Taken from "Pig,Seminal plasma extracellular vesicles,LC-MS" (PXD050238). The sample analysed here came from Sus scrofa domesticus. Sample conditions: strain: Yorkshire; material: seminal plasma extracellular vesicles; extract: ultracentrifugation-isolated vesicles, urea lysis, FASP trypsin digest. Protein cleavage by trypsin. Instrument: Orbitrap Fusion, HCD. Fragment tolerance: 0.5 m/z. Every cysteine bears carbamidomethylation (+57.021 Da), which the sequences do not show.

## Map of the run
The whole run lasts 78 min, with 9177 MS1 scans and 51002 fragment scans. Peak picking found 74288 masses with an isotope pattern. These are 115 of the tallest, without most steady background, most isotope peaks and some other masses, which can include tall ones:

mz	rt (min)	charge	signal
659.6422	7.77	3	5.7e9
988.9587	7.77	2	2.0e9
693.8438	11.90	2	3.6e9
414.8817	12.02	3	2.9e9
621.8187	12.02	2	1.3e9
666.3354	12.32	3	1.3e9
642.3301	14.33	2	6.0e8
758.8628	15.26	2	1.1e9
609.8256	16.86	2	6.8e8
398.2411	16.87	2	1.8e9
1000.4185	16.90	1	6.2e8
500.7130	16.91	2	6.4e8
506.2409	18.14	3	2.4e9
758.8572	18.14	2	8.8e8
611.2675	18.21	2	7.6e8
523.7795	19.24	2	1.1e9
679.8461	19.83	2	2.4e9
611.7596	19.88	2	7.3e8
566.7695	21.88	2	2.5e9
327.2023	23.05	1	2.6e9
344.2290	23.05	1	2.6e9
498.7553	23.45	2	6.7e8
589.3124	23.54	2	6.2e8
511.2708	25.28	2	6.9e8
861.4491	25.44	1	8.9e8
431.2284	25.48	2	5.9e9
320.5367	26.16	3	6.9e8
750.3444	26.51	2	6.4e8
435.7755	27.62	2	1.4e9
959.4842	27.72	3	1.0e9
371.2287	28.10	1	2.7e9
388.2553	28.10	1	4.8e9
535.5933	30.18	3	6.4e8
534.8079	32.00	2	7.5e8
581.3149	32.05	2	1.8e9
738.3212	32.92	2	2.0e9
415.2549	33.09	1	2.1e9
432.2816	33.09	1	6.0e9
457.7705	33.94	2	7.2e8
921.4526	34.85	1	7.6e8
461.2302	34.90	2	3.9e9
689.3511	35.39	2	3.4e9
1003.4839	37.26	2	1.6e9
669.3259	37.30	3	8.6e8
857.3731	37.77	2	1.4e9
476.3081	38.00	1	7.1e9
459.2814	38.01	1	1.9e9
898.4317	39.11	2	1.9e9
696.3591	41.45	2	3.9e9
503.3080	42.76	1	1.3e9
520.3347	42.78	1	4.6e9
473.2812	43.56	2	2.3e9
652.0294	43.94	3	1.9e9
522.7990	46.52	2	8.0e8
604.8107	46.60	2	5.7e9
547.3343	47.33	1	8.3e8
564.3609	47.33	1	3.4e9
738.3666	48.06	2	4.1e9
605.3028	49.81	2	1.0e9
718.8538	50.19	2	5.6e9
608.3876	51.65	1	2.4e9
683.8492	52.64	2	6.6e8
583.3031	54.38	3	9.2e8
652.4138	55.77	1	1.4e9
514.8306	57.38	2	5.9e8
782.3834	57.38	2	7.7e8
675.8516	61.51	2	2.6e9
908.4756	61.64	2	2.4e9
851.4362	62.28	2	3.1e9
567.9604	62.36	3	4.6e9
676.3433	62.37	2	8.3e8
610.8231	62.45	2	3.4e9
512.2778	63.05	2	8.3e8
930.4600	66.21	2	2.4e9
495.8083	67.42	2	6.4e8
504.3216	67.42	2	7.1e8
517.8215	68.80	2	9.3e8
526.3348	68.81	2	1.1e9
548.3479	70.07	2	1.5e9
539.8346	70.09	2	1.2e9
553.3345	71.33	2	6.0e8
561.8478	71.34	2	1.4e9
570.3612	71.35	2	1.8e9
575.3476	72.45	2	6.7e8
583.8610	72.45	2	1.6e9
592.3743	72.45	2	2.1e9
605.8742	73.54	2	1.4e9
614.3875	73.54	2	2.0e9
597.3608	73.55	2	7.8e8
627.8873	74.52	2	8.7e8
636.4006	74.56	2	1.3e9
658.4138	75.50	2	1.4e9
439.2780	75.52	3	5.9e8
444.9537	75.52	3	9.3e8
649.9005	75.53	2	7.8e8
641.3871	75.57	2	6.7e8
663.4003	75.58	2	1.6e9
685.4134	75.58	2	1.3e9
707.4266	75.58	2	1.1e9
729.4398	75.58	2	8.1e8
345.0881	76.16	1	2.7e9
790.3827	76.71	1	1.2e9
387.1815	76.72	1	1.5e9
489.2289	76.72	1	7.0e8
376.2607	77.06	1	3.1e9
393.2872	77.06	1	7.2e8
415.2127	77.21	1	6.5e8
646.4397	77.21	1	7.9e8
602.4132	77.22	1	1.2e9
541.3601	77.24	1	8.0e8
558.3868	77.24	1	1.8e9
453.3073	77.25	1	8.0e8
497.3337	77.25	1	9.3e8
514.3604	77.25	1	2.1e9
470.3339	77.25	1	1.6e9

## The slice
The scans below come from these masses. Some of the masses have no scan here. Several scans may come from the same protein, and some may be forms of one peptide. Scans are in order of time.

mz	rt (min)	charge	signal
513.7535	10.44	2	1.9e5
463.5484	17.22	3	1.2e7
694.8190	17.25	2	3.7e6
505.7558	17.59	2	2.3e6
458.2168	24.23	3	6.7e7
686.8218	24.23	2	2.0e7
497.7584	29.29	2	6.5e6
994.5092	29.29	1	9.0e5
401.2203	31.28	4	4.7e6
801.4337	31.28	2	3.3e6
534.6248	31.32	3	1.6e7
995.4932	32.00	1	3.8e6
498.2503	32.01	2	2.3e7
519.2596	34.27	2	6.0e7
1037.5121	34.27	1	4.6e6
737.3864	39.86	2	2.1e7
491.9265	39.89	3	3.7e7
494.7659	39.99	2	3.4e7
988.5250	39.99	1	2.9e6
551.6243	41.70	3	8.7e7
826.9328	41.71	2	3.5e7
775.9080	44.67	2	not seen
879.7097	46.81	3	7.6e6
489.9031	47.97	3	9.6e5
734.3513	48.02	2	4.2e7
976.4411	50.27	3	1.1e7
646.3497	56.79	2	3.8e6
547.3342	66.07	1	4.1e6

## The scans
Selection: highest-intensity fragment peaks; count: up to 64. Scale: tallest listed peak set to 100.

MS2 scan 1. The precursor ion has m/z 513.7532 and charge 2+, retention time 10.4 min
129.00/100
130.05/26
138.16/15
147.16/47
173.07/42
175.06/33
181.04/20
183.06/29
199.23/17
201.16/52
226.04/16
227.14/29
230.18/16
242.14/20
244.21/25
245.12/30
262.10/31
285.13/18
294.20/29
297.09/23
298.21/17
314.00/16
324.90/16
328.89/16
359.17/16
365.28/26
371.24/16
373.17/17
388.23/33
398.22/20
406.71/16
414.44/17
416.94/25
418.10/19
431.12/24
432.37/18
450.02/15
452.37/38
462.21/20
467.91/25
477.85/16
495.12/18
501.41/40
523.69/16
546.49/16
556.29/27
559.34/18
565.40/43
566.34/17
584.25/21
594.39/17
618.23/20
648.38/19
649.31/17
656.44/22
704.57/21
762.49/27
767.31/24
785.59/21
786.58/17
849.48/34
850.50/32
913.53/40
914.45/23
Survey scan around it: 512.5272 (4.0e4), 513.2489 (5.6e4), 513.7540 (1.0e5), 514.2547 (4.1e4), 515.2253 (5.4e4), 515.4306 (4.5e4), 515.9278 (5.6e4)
Top hit: ISNM(ox)ISAM(ox)K, 99%
Source protein: Beta-hexosaminidase subunit beta (HEXB, Q29548)
Fragment ions: 147.16 is y1, 294.20 is y2, 365.28 is y3, 452.37 is y4, 565.40 is y5, 913.53 is y8, 201.16 is b2, 462.21 is b4, 173.07 is a2, 566.34 is y5 isotope, 914.45 is y8 isotope

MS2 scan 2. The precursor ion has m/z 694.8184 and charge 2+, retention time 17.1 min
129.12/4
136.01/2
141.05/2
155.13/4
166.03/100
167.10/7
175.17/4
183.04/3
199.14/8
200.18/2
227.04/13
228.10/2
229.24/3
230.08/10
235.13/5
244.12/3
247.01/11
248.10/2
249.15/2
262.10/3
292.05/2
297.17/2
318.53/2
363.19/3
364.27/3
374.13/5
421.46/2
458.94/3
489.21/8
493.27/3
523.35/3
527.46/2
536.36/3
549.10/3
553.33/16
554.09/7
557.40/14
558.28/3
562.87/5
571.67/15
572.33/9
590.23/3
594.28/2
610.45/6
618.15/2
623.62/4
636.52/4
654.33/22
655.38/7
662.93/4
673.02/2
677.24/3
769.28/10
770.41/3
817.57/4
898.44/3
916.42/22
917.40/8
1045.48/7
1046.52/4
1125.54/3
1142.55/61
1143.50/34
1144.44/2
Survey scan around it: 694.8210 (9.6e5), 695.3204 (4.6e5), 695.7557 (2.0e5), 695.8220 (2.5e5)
Top hit: VM(ox)PEFDTPGHSR, 99%
Source protein: Beta-hexosaminidase subunit beta (HEXB, Q29548)
Fragment ions: 175.17 is y1, 262.10 is y2, 553.33 is y5, 654.33 is y6, 769.28 is y7, 916.42 is y8, 1045.48 is y9, 523.35 is y9 2+, 1142.55 is y10, 571.67 is y10 2+, 247.01 is b2, 244.12 is y2-H2O, 898.44 is y8-H2O, 1125.54 is y10-NH3, 229.24 is b2-H2O, 230.08 is b2-NH3, 655.38 is y6 isotope, 770.41 is y7 isotope, 917.40 is y8 isotope, 1046.52 is y9 isotope, 1143.50 is y10 isotope

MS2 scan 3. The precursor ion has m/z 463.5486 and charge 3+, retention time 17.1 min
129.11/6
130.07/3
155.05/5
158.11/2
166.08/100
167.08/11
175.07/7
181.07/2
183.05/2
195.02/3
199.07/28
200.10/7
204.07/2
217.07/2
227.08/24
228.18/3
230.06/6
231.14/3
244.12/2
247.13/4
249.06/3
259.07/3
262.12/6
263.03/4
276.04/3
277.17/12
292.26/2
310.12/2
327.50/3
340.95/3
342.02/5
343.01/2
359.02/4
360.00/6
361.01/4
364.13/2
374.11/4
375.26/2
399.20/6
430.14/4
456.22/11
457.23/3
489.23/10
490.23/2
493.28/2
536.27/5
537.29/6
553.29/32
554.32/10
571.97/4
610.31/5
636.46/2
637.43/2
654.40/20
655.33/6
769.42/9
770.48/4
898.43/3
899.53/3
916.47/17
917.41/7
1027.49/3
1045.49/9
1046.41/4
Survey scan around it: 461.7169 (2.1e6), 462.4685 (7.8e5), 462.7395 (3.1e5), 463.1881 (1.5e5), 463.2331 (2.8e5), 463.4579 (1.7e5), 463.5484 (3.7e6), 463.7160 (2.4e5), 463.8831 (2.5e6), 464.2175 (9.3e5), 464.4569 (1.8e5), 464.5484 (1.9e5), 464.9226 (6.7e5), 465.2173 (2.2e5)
Same neutral mass as scan 2, at another charge and at about the same time. Recurring here: that scan's y1, y2, y5, y6, y7, y8, y9 and y10 2+.
Top hit: VM(ox)PEFDTPGHSR, 99%
Source protein: Beta-hexosaminidase subunit beta (HEXB, Q29548)
Fragment ions: 175.07 is y1, 262.12 is y2, 399.20 is y3, 456.22 is y4, 553.29 is y5, 277.17 is y5 2+, 654.40 is y6, 769.42 is y7, 916.47 is y8, 1045.49 is y9, 571.97 is y10 2+, 247.13 is b2, 158.11 is y1-NH3, 244.12 is y2-H2O, 536.27 is y5-NH3, 898.43 is y8-H2O, 1027.49 is y9-H2O, 457.23 is y4 isotope, 554.32 is y5 isotope, 655.33 is y6 isotope, 770.48 is y7 isotope, 917.41 is y8 isotope, 1046.41 is y9 isotope

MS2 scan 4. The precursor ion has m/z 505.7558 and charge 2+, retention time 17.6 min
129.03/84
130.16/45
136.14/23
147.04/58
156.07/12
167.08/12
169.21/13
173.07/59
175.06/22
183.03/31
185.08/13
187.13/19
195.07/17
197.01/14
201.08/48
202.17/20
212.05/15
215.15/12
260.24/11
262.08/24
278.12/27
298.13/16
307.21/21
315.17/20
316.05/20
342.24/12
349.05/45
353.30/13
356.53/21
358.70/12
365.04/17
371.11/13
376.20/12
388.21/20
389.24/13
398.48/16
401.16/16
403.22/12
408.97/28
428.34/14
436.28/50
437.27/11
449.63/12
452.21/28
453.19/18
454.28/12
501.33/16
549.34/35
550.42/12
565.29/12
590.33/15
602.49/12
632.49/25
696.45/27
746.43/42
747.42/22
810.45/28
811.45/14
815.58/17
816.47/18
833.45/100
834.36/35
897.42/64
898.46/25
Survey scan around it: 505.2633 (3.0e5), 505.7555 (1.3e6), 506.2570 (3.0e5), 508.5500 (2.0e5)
Against scan 1, the neutral mass is about 15.99 Da lighter. Recurring here: scan 1's b2 and y1. Moved by the same mass: that scan's y2 to 278.12, y3 to 349.05, y4 to 436.28, y5 to 549.34, y8 to 897.42.
Top hit: ISNM(ox)ISAMK, 99%
Source protein: Beta-hexosaminidase subunit beta (HEXB, Q29548)
Fragment ions: 147.04 is y1, 278.12 is y2, 349.05 is y3, 436.28 is y4, 549.34 is y5, 696.45 is y6, 810.45 is y7, 897.42 is y8, 201.08 is b2, 315.17 is b3, 129.03 is y1-H2O, 260.24 is y2-H2O, 183.03 is b2-H2O, 298.13 is b3-NH3, 173.07 is a2, 437.27 is y4 isotope, 550.42 is y5 isotope, 811.45 is y7 isotope, 898.46 is y8 isotope

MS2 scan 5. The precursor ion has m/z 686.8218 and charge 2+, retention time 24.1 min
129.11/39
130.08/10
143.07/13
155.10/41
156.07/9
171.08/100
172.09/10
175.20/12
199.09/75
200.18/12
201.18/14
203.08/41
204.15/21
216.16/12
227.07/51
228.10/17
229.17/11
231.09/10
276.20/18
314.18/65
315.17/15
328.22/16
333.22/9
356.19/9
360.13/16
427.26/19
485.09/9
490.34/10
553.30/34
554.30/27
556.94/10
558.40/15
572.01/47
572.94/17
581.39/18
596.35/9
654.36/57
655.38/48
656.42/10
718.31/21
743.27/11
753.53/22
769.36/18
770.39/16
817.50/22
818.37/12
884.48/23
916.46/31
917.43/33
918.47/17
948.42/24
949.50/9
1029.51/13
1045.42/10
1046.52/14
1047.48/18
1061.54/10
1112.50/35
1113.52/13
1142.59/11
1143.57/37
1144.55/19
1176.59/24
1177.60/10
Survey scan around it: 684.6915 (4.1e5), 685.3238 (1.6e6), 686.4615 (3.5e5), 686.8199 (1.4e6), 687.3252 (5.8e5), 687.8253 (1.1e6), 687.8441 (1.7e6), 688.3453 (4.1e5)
Against scan 2, this peptide measures about 15.99 Da lighter. The peaks in common include scan 2's y1, y5, y6, y7, y8, y9, y10 and y10 2+. Shifted by that mass: scan 2's b2 to 231.09.
Top hit: VMPEFDTPGHSR, 99%
Source protein: Beta-hexosaminidase subunit beta (HEXB, Q29548)
Fragment ions: 175.20 is y1, 553.30 is y5, 654.36 is y6, 769.36 is y7, 916.46 is y8, 1045.42 is y9, 1142.59 is y10, 572.01 is y10 2+, 231.09 is b2, 328.22 is b3, 917.43 is b8, 203.08 is a2, 918.47 is b8 isotope

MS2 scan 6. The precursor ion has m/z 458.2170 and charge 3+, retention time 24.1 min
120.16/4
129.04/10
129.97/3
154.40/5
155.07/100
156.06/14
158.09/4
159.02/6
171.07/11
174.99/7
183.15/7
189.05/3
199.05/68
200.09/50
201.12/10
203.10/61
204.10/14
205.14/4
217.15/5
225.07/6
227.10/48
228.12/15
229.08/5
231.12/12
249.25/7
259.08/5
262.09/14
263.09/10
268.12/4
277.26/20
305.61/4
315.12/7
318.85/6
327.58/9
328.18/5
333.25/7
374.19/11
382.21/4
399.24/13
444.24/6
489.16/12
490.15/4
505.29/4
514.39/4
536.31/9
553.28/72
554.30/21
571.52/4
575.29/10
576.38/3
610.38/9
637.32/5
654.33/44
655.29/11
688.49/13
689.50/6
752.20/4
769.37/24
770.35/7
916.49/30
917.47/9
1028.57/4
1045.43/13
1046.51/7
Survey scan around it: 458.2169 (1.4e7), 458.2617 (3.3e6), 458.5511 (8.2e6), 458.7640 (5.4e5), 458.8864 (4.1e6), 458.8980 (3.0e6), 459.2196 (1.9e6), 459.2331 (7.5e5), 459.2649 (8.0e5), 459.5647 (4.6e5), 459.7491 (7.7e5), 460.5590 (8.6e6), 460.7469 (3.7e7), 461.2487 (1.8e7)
The same neutral mass as scan 5, at another charge and at about the same time. Recurring here: that scan's b2, b3, y1, y5, y6, y7, y8 and y9.
Top hit: VMPEFDTPGHSR, 99%
Source protein: Beta-hexosaminidase subunit beta (HEXB, Q29548)
Fragment ions: 174.99 is y1, 262.09 is y2, 399.24 is y3, 553.28 is y5, 277.26 is y5 2+, 654.33 is y6, 327.58 is y6 2+, 769.37 is y7, 916.49 is y8, 1045.43 is y9, 231.12 is b2, 328.18 is b3, 158.09 is y1-NH3, 382.21 is y3-NH3, 536.31 is y5-NH3, 203.10 is a2, 120.16 is immonium F, 554.30 is y5 isotope, 655.29 is y6 isotope, 770.35 is y7 isotope, 1046.51 is y9 isotope

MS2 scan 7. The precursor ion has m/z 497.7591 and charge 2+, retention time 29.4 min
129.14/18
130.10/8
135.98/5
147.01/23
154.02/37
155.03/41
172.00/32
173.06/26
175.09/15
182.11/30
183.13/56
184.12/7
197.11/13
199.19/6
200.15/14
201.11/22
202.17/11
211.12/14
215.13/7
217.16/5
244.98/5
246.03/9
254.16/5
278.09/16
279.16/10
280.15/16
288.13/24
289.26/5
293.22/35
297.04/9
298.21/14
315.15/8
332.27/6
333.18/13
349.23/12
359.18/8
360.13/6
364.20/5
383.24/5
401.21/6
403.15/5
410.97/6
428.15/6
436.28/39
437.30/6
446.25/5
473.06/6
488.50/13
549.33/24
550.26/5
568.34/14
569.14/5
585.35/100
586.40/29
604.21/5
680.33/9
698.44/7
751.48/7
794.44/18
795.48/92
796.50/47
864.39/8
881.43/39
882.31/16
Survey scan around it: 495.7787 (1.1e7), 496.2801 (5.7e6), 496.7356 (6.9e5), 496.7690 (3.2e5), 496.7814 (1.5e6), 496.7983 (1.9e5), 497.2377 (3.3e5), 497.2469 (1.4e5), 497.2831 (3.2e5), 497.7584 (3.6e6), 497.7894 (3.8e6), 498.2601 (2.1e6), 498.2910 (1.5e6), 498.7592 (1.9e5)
Compared with scan 4, the neutral mass is about 15.99 Da lighter. The peaks in common include scan 4's b2, b3, y1, y2, y3, y4 and y5. Moved by the same mass: scan 4's y6 to 680.33, y7 to 794.44, y8 to 881.43.
Top hit: ISNMISAMK, 99%
Source protein: Beta-hexosaminidase subunit beta (HEXB, Q29548)
Fragment ions: 147.01 is y1, 278.09 is y2, 349.23 is y3, 436.28 is y4, 549.33 is y5, 680.33 is y6, 794.44 is y7, 881.43 is y8, 201.11 is b2, 315.15 is b3, 446.25 is b4, 129.14 is y1-H2O, 864.39 is y8-NH3, 183.13 is b2-H2O, 298.21 is b3-NH3, 428.15 is b4-H2O, 437.30 is y4 isotope, 550.26 is y5 isotope, 882.31 is y8 isotope

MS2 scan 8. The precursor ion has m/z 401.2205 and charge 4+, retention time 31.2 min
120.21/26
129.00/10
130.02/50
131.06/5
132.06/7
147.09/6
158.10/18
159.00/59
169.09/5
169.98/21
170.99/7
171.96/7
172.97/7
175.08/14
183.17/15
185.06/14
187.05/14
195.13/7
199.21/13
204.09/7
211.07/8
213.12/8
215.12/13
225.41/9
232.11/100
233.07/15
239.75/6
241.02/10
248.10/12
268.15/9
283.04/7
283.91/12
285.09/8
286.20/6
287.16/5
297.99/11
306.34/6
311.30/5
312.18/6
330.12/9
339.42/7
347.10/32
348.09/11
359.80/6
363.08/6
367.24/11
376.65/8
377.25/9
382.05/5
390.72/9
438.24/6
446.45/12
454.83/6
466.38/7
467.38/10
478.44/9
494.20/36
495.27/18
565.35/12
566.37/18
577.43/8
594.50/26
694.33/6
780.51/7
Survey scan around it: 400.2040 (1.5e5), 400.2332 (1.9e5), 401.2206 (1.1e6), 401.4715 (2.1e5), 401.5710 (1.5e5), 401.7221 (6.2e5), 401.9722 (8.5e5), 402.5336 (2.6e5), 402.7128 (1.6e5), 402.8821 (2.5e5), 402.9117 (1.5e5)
Top hit: KRPIVWQEAFDGR, 99%
Source protein: Beta-hexosaminidase subunit beta (HEXB, Q29548)
Fragment ions: 175.08 is y1, 232.11 is y2, 347.10 is y3, 494.20 is y4, 565.35 is y5, 694.33 is y6, 594.50 is b5, 780.51 is b6, 390.72 is b6 2+, 454.83 is b7 2+, 158.10 is y1-NH3, 215.12 is y2-NH3, 330.12 is y3-NH3, 268.15 is b2-NH3, 577.43 is b5-NH3, 566.37 is a5, 248.10 is b4 2+ or y4 2+, 159.00 is immonium W

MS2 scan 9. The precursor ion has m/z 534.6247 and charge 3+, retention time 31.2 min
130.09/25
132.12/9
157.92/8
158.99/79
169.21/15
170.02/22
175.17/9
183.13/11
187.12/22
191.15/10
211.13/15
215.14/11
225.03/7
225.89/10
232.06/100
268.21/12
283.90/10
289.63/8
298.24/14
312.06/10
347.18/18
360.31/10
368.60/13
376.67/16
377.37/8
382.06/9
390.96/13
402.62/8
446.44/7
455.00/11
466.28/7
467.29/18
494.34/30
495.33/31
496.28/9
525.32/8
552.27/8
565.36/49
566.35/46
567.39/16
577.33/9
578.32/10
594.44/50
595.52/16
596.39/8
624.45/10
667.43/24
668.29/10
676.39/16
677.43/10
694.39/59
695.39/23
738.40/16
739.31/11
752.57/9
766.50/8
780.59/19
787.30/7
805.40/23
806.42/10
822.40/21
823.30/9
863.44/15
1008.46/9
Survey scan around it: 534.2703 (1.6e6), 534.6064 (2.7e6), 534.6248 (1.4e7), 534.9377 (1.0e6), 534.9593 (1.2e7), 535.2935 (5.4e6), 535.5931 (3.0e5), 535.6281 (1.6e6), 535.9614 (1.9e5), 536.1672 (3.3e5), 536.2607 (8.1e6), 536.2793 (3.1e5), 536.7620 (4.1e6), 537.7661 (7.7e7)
The same neutral mass as scan 8, at another charge and at about the same time. Recurring here: scan 8's b6 2+, b7 2+, y1, y2, y3, y4, y5 and y6.
Top hit: KRPIVWQEAFDGR, 99%
Source protein: Beta-hexosaminidase subunit beta (HEXB, Q29548)
Fragment ions: 175.17 is y1, 232.06 is y2, 347.18 is y3, 494.34 is y4, 565.36 is y5, 694.39 is y6, 822.40 is y7, 1008.46 is y8, 495.33 is b4, 594.44 is b5, 780.59 is b6, 390.96 is b6 2+, 455.00 is b7 2+, 215.14 is y2-NH3, 805.40 is y7-NH3, 268.21 is b2-NH3, 158.99 is immonium W, 496.28 is b4 isotope, 595.52 is b5 isotope, 695.39 is y6 isotope, 806.42 is y7-NH3 isotope, 823.30 is y7 isotope

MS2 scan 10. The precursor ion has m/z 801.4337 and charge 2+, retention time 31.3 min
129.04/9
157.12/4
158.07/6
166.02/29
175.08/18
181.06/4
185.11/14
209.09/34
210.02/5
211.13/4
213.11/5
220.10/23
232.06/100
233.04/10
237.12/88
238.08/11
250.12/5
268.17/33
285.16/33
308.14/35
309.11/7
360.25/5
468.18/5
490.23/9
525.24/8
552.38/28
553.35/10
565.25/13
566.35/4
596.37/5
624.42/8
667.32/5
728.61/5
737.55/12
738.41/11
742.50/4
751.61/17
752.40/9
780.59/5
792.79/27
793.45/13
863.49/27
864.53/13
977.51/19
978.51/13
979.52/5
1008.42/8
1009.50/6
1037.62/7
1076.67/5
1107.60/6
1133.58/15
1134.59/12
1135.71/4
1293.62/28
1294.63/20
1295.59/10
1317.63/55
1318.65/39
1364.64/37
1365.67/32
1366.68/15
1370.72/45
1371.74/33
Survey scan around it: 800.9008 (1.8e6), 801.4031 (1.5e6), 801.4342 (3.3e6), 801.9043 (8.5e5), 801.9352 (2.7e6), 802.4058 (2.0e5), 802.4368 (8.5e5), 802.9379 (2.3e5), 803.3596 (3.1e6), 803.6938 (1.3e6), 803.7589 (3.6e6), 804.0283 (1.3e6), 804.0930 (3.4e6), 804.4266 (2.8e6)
The same neutral mass as scan 8, in a different charge state and at about the same time. Shared peaks include scan 8's b6, y1, y2 and y5.
Top hit: KRPIVWQEAFDGR, 99%
Source protein: Beta-hexosaminidase subunit beta (HEXB, Q29548)
Fragment ions: 175.08 is y1, 232.06 is y2, 565.25 is y5, 1008.42 is y8, 1107.60 is y9, 1317.63 is y11, 737.55 is y12 2+, 285.16 is b2, 780.59 is b6, 1037.62 is b8, 1370.72 is b11, 157.12 is y1-H2O, 158.07 is y1-NH3, 268.17 is b2-NH3, 1009.50 is y8 isotope, 1318.65 is y11 isotope, 1371.74 is b11 isotope

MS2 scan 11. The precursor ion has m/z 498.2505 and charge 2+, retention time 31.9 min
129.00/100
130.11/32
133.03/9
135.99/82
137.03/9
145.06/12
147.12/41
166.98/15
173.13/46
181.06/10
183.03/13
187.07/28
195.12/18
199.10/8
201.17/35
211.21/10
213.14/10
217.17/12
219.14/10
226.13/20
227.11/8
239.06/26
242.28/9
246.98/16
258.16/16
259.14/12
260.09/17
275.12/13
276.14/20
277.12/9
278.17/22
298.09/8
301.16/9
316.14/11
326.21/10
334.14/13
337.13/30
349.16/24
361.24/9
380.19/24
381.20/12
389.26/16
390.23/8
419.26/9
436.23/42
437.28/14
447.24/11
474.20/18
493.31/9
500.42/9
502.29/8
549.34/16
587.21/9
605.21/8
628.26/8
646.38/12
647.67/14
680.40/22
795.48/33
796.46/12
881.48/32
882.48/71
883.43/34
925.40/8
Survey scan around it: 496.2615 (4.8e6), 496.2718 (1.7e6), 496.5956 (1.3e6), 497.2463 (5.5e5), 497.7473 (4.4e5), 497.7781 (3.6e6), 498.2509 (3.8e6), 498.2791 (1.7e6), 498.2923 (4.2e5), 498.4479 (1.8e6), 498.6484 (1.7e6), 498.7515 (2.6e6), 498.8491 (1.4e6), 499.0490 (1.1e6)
Relative to scan 7, the neutral mass is about 0.98 Da heavier. Shared peaks include scan 7's b2, y1, y2, y3, y4, y5 and y6.
Top hit: ISN(deam)MISAMK, 99%
Source protein: Beta-hexosaminidase subunit beta (HEXB, Q29548)
Fragment ions: 147.12 is y1, 278.17 is y2, 349.16 is y3, 436.23 is y4, 549.34 is y5, 680.40 is y6, 795.48 is y7, 882.48 is y8, 201.17 is b2, 316.14 is b3, 447.24 is b4, 298.09 is b3-H2O, 173.13 is a2, 419.26 is y4-NH3 or a4, 437.28 is y4 isotope, 796.46 is y7 isotope, 883.43 is y8 isotope

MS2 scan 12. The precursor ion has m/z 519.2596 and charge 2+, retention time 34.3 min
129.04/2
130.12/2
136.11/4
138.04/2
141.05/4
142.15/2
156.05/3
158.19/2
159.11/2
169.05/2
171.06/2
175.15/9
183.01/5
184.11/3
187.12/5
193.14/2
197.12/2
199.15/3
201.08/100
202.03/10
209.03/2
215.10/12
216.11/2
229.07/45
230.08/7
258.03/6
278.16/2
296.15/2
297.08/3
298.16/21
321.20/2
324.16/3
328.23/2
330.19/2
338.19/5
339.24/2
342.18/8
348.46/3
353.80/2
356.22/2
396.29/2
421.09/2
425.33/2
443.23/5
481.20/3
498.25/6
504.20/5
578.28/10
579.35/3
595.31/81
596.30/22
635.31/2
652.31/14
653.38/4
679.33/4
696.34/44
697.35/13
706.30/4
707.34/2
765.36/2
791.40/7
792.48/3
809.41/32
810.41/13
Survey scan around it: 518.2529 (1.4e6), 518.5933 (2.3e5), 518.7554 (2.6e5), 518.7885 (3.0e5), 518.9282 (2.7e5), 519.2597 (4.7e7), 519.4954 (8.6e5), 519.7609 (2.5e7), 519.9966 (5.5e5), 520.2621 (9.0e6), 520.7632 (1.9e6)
Top hit: DLLTPCYR, 99%
Source protein: Beta-hexosaminidase subunit beta (HEXB, Q29548)
Fragment ions: 175.15 is y1, 338.19 is y2, 498.25 is y3, 595.31 is y4, 298.16 is y4 2+, 696.34 is y5, 809.41 is y6, 229.07 is b2, 342.18 is b3, 443.23 is b4, 321.20 is y2-NH3, 481.20 is y3-NH3, 578.28 is y4-NH3, 679.33 is y5-NH3, 791.40 is y6-H2O, 324.16 is b3-H2O, 201.08 is a2, 136.11 is immonium Y, 579.35 is y4-NH3 isotope, 596.30 is y4 isotope, 697.35 is y5 isotope, 792.48 is y6-H2O isotope, 810.41 is y6 isotope

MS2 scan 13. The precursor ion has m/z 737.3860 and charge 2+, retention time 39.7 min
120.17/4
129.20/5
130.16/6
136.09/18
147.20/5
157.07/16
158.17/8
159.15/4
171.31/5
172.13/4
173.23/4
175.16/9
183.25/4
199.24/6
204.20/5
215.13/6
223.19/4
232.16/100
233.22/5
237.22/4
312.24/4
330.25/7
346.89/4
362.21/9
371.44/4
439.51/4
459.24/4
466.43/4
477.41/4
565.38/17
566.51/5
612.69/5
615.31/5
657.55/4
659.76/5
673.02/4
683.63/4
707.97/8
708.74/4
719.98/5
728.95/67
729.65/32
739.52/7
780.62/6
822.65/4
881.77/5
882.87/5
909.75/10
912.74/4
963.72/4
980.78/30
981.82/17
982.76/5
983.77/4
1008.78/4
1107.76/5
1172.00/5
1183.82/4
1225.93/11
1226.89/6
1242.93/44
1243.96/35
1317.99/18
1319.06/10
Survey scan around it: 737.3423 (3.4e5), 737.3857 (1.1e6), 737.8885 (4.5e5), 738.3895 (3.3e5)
Compared with scan 9, this peptide measures about 128.09 Da lighter. Recurring here: that scan's y1, y2, y5, y7 and y8. Moved by the same mass: that scan's b5 to 466.43 (b4 here).
Top hit: RPIVWQEAFDGR, 99%
Source protein: Beta-hexosaminidase subunit beta (HEXB, Q29548)
Fragment ions: 175.16 is y1, 232.16 is y2, 565.38 is y5, 822.65 is y7, 1008.78 is y8, 1107.76 is y9, 1317.99 is y11, 659.76 is y11 2+, 466.43 is b4, 780.62 is b6, 909.75 is b7, 980.78 is b8, 1242.93 is b10, 330.25 is y3-NH3, 477.41 is y4-NH3, 237.22 is b2-NH3, 963.72 is b8-NH3, 1225.93 is b10-NH3, 129.20 is a1, 881.77 is a7, 120.17 is immonium F, 566.51 is y5 isotope, 981.82 is b8 isotope, 1226.89 is b10-NH3 isotope, 1243.96 is b10 isotope, 1319.06 is y11 isotope

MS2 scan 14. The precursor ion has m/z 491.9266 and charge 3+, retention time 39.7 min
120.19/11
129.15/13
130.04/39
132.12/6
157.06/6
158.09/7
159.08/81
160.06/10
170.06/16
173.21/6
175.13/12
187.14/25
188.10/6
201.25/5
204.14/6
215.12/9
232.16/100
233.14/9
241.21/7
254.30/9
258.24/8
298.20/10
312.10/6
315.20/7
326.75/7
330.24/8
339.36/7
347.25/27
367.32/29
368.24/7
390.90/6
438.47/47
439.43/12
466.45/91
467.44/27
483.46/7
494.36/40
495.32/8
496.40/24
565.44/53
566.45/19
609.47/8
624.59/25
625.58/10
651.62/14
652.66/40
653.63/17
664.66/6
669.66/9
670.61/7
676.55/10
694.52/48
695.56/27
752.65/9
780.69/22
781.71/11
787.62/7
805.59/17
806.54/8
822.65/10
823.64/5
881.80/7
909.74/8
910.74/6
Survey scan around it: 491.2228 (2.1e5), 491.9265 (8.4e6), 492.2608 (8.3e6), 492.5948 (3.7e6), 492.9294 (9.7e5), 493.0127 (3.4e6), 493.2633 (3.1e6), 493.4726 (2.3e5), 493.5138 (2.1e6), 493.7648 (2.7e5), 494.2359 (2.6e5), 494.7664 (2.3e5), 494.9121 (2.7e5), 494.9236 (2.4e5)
The same neutral mass as scan 13, in a different charge state and at about the same time. Recurring here: that scan's b4, b6, b7, y1, y2, y5 and y7.
Top hit: RPIVWQEAFDGR, 99%
Source protein: Beta-hexosaminidase subunit beta (HEXB, Q29548)
Fragment ions: 175.13 is y1, 232.16 is y2, 347.25 is y3, 494.36 is y4, 565.44 is y5, 694.52 is y6, 822.65 is y7, 254.30 is b2, 367.32 is b3, 466.45 is b4, 652.66 is b5, 326.75 is b5 2+, 780.69 is b6, 390.90 is b6 2+, 909.74 is b7, 330.24 is y3-NH3, 129.15 is a1, 438.47 is a4, 120.19 is immonium F, 159.08 is immonium W, 368.24 is b3 isotope, 467.44 is b4 isotope, 495.32 is y4 isotope, 566.45 is y5 isotope, 653.63 is b5 isotope, 695.56 is y6 isotope, 781.71 is b6 isotope, 823.64 is y7 isotope

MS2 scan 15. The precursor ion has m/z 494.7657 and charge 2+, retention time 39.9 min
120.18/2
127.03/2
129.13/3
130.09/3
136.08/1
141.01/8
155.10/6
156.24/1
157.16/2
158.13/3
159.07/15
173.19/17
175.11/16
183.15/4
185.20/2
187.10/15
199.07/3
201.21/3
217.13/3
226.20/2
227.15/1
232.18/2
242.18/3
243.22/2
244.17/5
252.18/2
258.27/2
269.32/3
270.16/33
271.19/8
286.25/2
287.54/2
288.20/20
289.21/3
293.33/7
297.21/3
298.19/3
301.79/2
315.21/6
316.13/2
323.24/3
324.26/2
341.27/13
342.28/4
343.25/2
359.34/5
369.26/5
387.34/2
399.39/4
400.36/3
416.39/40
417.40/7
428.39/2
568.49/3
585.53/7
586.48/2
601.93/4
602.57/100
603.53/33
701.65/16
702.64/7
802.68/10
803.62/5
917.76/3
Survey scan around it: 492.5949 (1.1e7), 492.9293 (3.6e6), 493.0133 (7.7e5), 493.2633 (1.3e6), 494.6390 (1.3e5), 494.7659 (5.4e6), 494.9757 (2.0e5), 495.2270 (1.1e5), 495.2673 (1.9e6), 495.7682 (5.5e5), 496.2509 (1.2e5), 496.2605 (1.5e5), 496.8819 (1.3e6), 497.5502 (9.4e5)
Top hit: AN(deam)TVWGALR, 99%
Source protein: Beta-hexosaminidase subunit beta (HEXB, Q29548)
Fragment ions: 175.11 is y1, 359.34 is y3, 416.39 is y4, 602.57 is y5, 701.65 is y6, 802.68 is y7, 917.76 is y8, 187.10 is b2, 387.34 is b4, 158.13 is y1-NH3, 341.27 is y3-H2O, 399.39 is y4-NH3, 585.53 is y5-NH3, 369.26 is b4-H2O, 270.16 is b3-H2O or y2-H2O, 288.20 is b3 or y2, 417.40 is y4 isotope, 586.48 is y5-NH3 isotope, 603.53 is y5 isotope, 702.64 is y6 isotope, 803.62 is y7 isotope

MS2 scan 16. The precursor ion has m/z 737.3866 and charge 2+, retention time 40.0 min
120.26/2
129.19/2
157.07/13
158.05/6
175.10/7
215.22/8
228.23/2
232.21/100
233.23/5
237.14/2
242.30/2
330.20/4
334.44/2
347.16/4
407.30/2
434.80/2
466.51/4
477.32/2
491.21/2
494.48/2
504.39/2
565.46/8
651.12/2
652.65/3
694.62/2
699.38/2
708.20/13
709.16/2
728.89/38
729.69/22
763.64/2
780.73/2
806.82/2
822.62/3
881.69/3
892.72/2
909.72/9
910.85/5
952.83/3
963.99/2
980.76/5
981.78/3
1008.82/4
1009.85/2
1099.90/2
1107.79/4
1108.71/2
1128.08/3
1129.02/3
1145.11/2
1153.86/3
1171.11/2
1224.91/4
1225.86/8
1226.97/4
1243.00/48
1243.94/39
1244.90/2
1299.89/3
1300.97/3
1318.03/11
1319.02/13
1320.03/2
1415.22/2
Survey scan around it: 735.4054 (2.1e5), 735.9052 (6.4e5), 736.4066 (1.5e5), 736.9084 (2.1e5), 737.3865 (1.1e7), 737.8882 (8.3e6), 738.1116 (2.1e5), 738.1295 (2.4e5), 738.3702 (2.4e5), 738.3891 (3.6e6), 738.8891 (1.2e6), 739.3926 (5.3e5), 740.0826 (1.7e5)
Same neutral mass as scan 14, in a different charge state and at about the same time. Recurring here: scan 14's b5, b6, b7, y2, y4, y5, y6 and y7.
Top hit: RPIVWQEAFDGR, 99%
Source protein: Beta-hexosaminidase subunit beta (HEXB, Q29548)
Fragment ions: 232.21 is y2, 494.48 is y4, 565.46 is y5, 694.62 is y6, 822.62 is y7, 1008.82 is y8, 1107.79 is y9, 1318.03 is y11, 466.51 is b4, 652.65 is b5, 780.73 is b6, 909.72 is b7, 980.76 is b8, 1243.00 is b10, 157.07 is y1-H2O, 215.22 is y2-NH3, 330.20 is y3-NH3, 477.32 is y4-NH3, 1300.97 is y11-NH3, 1224.91 is b10-H2O, 1225.86 is b10-NH3, 881.69 is a7, 952.83 is a8, 120.26 is immonium F, 910.85 is b7 isotope, 981.78 is b8 isotope, 1009.85 is y8 isotope, 1108.71 is y9 isotope, 1226.97 is b10-NH3 isotope, 1243.94 is b10 isotope

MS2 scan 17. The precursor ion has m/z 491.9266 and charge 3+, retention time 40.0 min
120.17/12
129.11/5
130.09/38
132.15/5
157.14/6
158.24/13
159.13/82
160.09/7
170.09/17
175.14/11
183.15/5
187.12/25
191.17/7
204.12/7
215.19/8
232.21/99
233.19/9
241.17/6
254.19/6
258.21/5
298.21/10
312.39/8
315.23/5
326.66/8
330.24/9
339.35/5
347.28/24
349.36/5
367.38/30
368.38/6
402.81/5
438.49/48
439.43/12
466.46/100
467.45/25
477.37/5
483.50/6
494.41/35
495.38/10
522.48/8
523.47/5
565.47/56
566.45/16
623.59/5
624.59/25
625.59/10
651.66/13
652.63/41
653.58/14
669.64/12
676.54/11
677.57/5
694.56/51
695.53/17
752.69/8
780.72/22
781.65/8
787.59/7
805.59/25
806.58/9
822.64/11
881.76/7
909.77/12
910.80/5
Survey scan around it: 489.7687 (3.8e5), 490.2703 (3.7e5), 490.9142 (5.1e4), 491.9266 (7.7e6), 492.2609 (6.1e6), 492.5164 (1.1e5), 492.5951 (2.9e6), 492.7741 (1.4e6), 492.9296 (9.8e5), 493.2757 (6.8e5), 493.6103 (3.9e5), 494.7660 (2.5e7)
Same precursor as scan 14 and at about the same time. The peaks in common include that scan's b7, y1, y2, y3, y4, y5, y6 and y7.
Top hit: RPIVWQEAFDGR, 99%
Source protein: Beta-hexosaminidase subunit beta (HEXB, Q29548)
Fragment ions: 175.14 is y1, 232.21 is y2, 347.28 is y3, 494.41 is y4, 565.47 is y5, 694.56 is y6, 822.64 is y7, 254.19 is b2, 367.38 is b3, 466.46 is b4, 652.63 is b5, 780.72 is b6, 909.77 is b7, 158.24 is y1-NH3, 477.37 is y4-NH3, 402.81 is y7-H2O 2+, 349.36 is b3-H2O, 438.49 is a4, 624.59 is a5, 120.17 is immonium F, 159.13 is immonium W, 368.38 is b3 isotope, 467.45 is b4 isotope, 495.38 is y4 isotope, 566.45 is y5 isotope, 653.58 is b5 isotope, 695.53 is y6 isotope, 781.65 is b6 isotope, 910.80 is b7 isotope

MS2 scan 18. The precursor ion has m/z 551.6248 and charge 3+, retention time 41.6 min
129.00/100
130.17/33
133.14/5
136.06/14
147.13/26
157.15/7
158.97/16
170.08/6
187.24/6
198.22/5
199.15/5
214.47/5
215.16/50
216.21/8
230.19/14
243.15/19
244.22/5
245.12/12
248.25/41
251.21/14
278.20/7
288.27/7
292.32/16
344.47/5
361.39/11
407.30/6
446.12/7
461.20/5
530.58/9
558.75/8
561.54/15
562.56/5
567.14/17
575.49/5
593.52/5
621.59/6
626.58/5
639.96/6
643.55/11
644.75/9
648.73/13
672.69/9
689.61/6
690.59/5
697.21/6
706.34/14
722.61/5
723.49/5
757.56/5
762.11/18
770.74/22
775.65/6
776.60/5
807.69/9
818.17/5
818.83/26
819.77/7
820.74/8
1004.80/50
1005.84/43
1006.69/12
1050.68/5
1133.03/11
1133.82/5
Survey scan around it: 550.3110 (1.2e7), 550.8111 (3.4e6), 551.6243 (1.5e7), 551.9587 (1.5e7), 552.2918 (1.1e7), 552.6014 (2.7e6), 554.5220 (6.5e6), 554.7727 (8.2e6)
Top hit: IEDYKWEQSLITK, 99%
Source protein: Beta-hexosaminidase subunit beta (HEXB, Q29548)
Fragment ions: 147.13 is y1, 248.25 is y2, 361.39 is y3, 561.54 is y5, 689.61 is y6, 818.83 is y7, 1004.80 is y8, 1133.03 is y9, 567.14 is y9 2+, 648.73 is y10 2+, 706.34 is y11 2+, 770.74 is y12 2+, 243.15 is b2, 230.19 is y2-H2O, 215.16 is a2, 136.06 is immonium Y, 562.56 is y5 isotope, 819.77 is y7 isotope

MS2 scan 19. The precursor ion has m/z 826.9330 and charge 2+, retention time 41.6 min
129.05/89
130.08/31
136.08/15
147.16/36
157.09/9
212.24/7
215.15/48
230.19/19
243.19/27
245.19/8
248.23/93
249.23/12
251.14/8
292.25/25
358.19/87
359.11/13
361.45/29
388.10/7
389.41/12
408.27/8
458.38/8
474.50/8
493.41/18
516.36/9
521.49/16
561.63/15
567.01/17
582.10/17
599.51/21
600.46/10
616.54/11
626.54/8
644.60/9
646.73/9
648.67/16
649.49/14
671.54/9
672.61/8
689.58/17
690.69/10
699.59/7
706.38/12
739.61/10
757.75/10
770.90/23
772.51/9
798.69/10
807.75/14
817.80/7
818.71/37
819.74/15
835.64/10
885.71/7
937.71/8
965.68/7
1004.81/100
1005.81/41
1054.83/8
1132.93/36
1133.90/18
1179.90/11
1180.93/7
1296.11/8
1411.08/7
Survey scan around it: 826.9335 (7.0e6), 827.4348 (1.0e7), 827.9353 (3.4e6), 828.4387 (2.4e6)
The same neutral mass as scan 18, at another charge and at about the same time. The peaks in common include that scan's y3, y5, y6, y7, y8, y9, y9 2+ and y10 2+.
Top hit: IEDYKWEQSLITK, 99%
Source protein: Beta-hexosaminidase subunit beta (HEXB, Q29548)
Fragment ions: 147.16 is y1, 248.23 is y2, 361.45 is y3, 474.50 is y4, 561.63 is y5, 689.58 is y6, 818.71 is y7, 1004.81 is y8, 1132.93 is y9, 567.01 is y9 2+, 1296.11 is y10, 648.67 is y10 2+, 1411.08 is y11, 243.19 is b2, 358.19 is b3, 521.49 is b4, 835.64 is b6, 1179.90 is b9, 671.54 is y6-H2O, 215.15 is a2, 493.41 is a4, 136.08 is immonium Y, 359.11 is b3 isotope, 690.69 is y6 isotope, 819.74 is y7 isotope, 1005.81 is y8 isotope, 1133.90 is y9 isotope, 1180.93 is b9 isotope

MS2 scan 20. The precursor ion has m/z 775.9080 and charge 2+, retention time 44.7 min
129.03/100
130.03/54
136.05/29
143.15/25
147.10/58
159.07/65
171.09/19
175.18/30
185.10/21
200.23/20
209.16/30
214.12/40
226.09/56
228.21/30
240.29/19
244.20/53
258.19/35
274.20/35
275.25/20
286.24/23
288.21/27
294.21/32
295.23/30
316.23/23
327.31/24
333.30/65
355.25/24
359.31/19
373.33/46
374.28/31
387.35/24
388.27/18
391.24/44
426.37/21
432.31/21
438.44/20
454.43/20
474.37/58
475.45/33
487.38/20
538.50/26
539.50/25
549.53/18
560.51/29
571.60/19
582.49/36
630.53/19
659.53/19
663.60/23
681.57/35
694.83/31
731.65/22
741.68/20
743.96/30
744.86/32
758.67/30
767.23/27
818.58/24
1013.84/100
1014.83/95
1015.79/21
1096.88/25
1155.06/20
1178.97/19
Top hit: DKFM(ox)PGTVVQVWK, 99%
Source protein: Beta-hexosaminidase subunit beta (HEXB, Q29548)
Fragment ions: 147.10 is y1, 333.30 is y2, 432.31 is y3, 560.51 is y4, 659.53 is y5, 758.67 is y6, 1013.84 is y9, 244.20 is b2, 391.24 is b3, 538.50 is b4, 129.03 is y1-H2O, 316.23 is y2-NH3, 226.09 is b2-H2O, 373.33 is b3-H2O, 767.23 is precursor-H2O 2+, 159.07 is immonium W

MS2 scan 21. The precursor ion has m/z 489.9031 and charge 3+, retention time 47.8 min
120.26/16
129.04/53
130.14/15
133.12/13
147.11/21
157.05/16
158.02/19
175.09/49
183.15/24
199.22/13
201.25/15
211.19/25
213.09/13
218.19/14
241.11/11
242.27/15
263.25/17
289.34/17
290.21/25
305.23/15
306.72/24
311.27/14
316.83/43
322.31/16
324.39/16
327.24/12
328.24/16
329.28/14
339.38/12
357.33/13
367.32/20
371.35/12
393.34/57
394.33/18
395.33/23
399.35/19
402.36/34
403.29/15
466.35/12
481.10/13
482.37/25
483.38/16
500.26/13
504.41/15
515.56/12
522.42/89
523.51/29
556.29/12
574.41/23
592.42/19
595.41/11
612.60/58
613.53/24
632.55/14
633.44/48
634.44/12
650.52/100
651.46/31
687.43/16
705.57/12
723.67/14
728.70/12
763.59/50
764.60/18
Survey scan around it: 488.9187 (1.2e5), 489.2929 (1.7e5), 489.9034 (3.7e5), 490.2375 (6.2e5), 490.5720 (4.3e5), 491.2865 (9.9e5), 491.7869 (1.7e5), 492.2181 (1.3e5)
Top hit: AGSSCEILQEAFR, 99%
Source protein: Beta-hexosaminidase subunit beta (HEXB, Q29548)
Fragment ions: 175.09 is y1, 322.31 is y2, 393.34 is y3, 522.42 is y4, 650.52 is y5, 763.59 is y6, 129.04 is b2, 592.42 is b6, 504.41 is y4-H2O, 120.26 is immonium F, 394.33 is y3 isotope, 523.51 is y4 isotope, 651.46 is y5 isotope, 764.60 is y6 isotope

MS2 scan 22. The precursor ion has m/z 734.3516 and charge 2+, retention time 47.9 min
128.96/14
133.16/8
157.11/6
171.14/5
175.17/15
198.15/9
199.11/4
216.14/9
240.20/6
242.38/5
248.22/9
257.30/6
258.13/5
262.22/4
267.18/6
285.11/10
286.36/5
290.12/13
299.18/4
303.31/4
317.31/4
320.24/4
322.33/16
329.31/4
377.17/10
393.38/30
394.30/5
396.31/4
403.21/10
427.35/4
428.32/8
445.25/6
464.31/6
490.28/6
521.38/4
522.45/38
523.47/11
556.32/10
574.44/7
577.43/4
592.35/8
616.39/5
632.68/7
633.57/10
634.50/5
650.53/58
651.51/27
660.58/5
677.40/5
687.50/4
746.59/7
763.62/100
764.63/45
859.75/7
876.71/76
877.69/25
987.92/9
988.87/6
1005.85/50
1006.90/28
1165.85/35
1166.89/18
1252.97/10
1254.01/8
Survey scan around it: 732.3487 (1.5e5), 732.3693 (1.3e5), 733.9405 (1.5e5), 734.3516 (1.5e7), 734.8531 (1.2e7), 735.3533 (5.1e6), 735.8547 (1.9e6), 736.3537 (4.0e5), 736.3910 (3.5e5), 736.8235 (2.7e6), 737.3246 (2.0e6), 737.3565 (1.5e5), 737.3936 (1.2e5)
The same neutral mass as scan 21, in a different charge state and at about the same time. Recurring here: scan 21's b6, y1, y2, y3, y4, y5 and y6.
Top hit: AGSSCEILQEAFR, 99%
Source protein: Beta-hexosaminidase subunit beta (HEXB, Q29548)
Fragment ions: 175.17 is y1, 322.33 is y2, 393.38 is y3, 522.45 is y4, 650.53 is y5, 763.62 is y6, 876.71 is y7, 1005.85 is y8, 1165.85 is y9, 1252.97 is y10, 216.14 is b3, 303.31 is b4, 592.35 is b6, 633.57 is y5-NH3, 746.59 is y6-NH3, 198.15 is b3-H2O, 445.25 is b5-H2O, 687.50 is b7-H2O, 677.40 is a7, 394.30 is y3 isotope, 523.47 is y4 isotope, 651.51 is y5 isotope, 764.63 is y6 isotope, 877.69 is y7 isotope, 1006.90 is y8 isotope, 1166.89 is y9 isotope, 1254.01 is y10 isotope

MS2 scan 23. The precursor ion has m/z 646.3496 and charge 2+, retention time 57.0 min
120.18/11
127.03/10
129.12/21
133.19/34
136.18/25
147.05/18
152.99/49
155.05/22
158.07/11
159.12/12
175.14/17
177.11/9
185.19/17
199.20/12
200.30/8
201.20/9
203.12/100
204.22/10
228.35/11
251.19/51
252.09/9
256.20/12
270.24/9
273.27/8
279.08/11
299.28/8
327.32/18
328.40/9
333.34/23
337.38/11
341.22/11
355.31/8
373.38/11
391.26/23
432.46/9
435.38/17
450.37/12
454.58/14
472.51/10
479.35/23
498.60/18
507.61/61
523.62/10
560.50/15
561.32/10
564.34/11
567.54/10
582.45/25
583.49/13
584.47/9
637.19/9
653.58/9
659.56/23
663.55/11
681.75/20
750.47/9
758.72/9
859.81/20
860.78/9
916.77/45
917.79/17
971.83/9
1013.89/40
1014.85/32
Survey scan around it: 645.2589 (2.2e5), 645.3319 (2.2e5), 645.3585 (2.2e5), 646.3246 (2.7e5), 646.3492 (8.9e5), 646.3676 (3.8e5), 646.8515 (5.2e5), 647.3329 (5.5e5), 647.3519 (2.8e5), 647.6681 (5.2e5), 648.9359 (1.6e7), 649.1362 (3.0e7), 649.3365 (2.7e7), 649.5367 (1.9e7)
Against scan 20, this peptide measures about 259.12 Da lighter. Recurring here: that scan's y2, y3, y4, y5, y6 and y9.
Top hit: FMPGTVVQVWK, 99%
Source protein: Beta-hexosaminidase subunit beta (HEXB, Q29548)
Fragment ions: 333.34 is y2, 432.46 is y3, 560.50 is y4, 659.56 is y5, 758.72 is y6, 859.81 is y7, 916.77 is y8, 1013.89 is y9, 507.61 is y9 2+, 251.19 is a2, 159.12 is immonium W, 860.78 is y7 isotope, 917.79 is y8 isotope, 1014.85 is y9 isotope

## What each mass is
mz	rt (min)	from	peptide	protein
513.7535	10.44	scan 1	ISNM(ox)ISAM(ox)K	HEXB
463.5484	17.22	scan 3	VM(ox)PEFDTPGHSR	HEXB
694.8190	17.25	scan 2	VM(ox)PEFDTPGHSR	HEXB
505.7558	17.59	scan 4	ISNM(ox)ISAMK	HEXB
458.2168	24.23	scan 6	VMPEFDTPGHSR	HEXB
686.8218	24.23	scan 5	VMPEFDTPGHSR	HEXB
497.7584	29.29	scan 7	ISNMISAMK	HEXB
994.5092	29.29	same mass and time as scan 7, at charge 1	ISNMISAMK	HEXB
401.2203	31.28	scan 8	KRPIVWQEAFDGR	HEXB
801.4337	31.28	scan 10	KRPIVWQEAFDGR	HEXB
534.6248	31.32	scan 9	KRPIVWQEAFDGR	HEXB
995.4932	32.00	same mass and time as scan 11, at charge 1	ISN(deam)MISAMK	HEXB
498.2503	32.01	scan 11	ISN(deam)MISAMK	HEXB
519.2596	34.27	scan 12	DLLTPCYR	HEXB
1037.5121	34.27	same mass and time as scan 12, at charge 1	DLLTPCYR	HEXB
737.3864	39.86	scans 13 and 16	RPIVWQEAFDGR	HEXB
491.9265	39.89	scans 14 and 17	RPIVWQEAFDGR	HEXB
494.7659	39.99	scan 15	AN(deam)TVWGALR	HEXB
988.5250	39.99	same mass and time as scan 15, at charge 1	AN(deam)TVWGALR	HEXB
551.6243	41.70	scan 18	IEDYKWEQSLITK	HEXB
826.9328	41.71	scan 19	IEDYKWEQSLITK	HEXB
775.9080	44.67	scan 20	DKFM(ox)PGTVVQVWK	HEXB
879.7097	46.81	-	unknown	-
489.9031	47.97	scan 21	AGSSCEILQEAFR	HEXB
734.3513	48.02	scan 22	AGSSCEILQEAFR	HEXB
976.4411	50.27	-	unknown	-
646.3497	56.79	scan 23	FMPGTVVQVWK	HEXB
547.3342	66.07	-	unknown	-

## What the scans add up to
- Scans 1, 2, 3, 4, 5, 6, 7, 8, 9, 10, 11, 12, 13, 14, 15, 16, 17, 18, 19, 20, 21, 22 and 23: 10 peptides of Beta-hexosaminidase subunit beta (HEXB, Q29548). These scans cover residues 63-75, 136-144, 259-270, 278-285 and 365-412 of its 531 residues.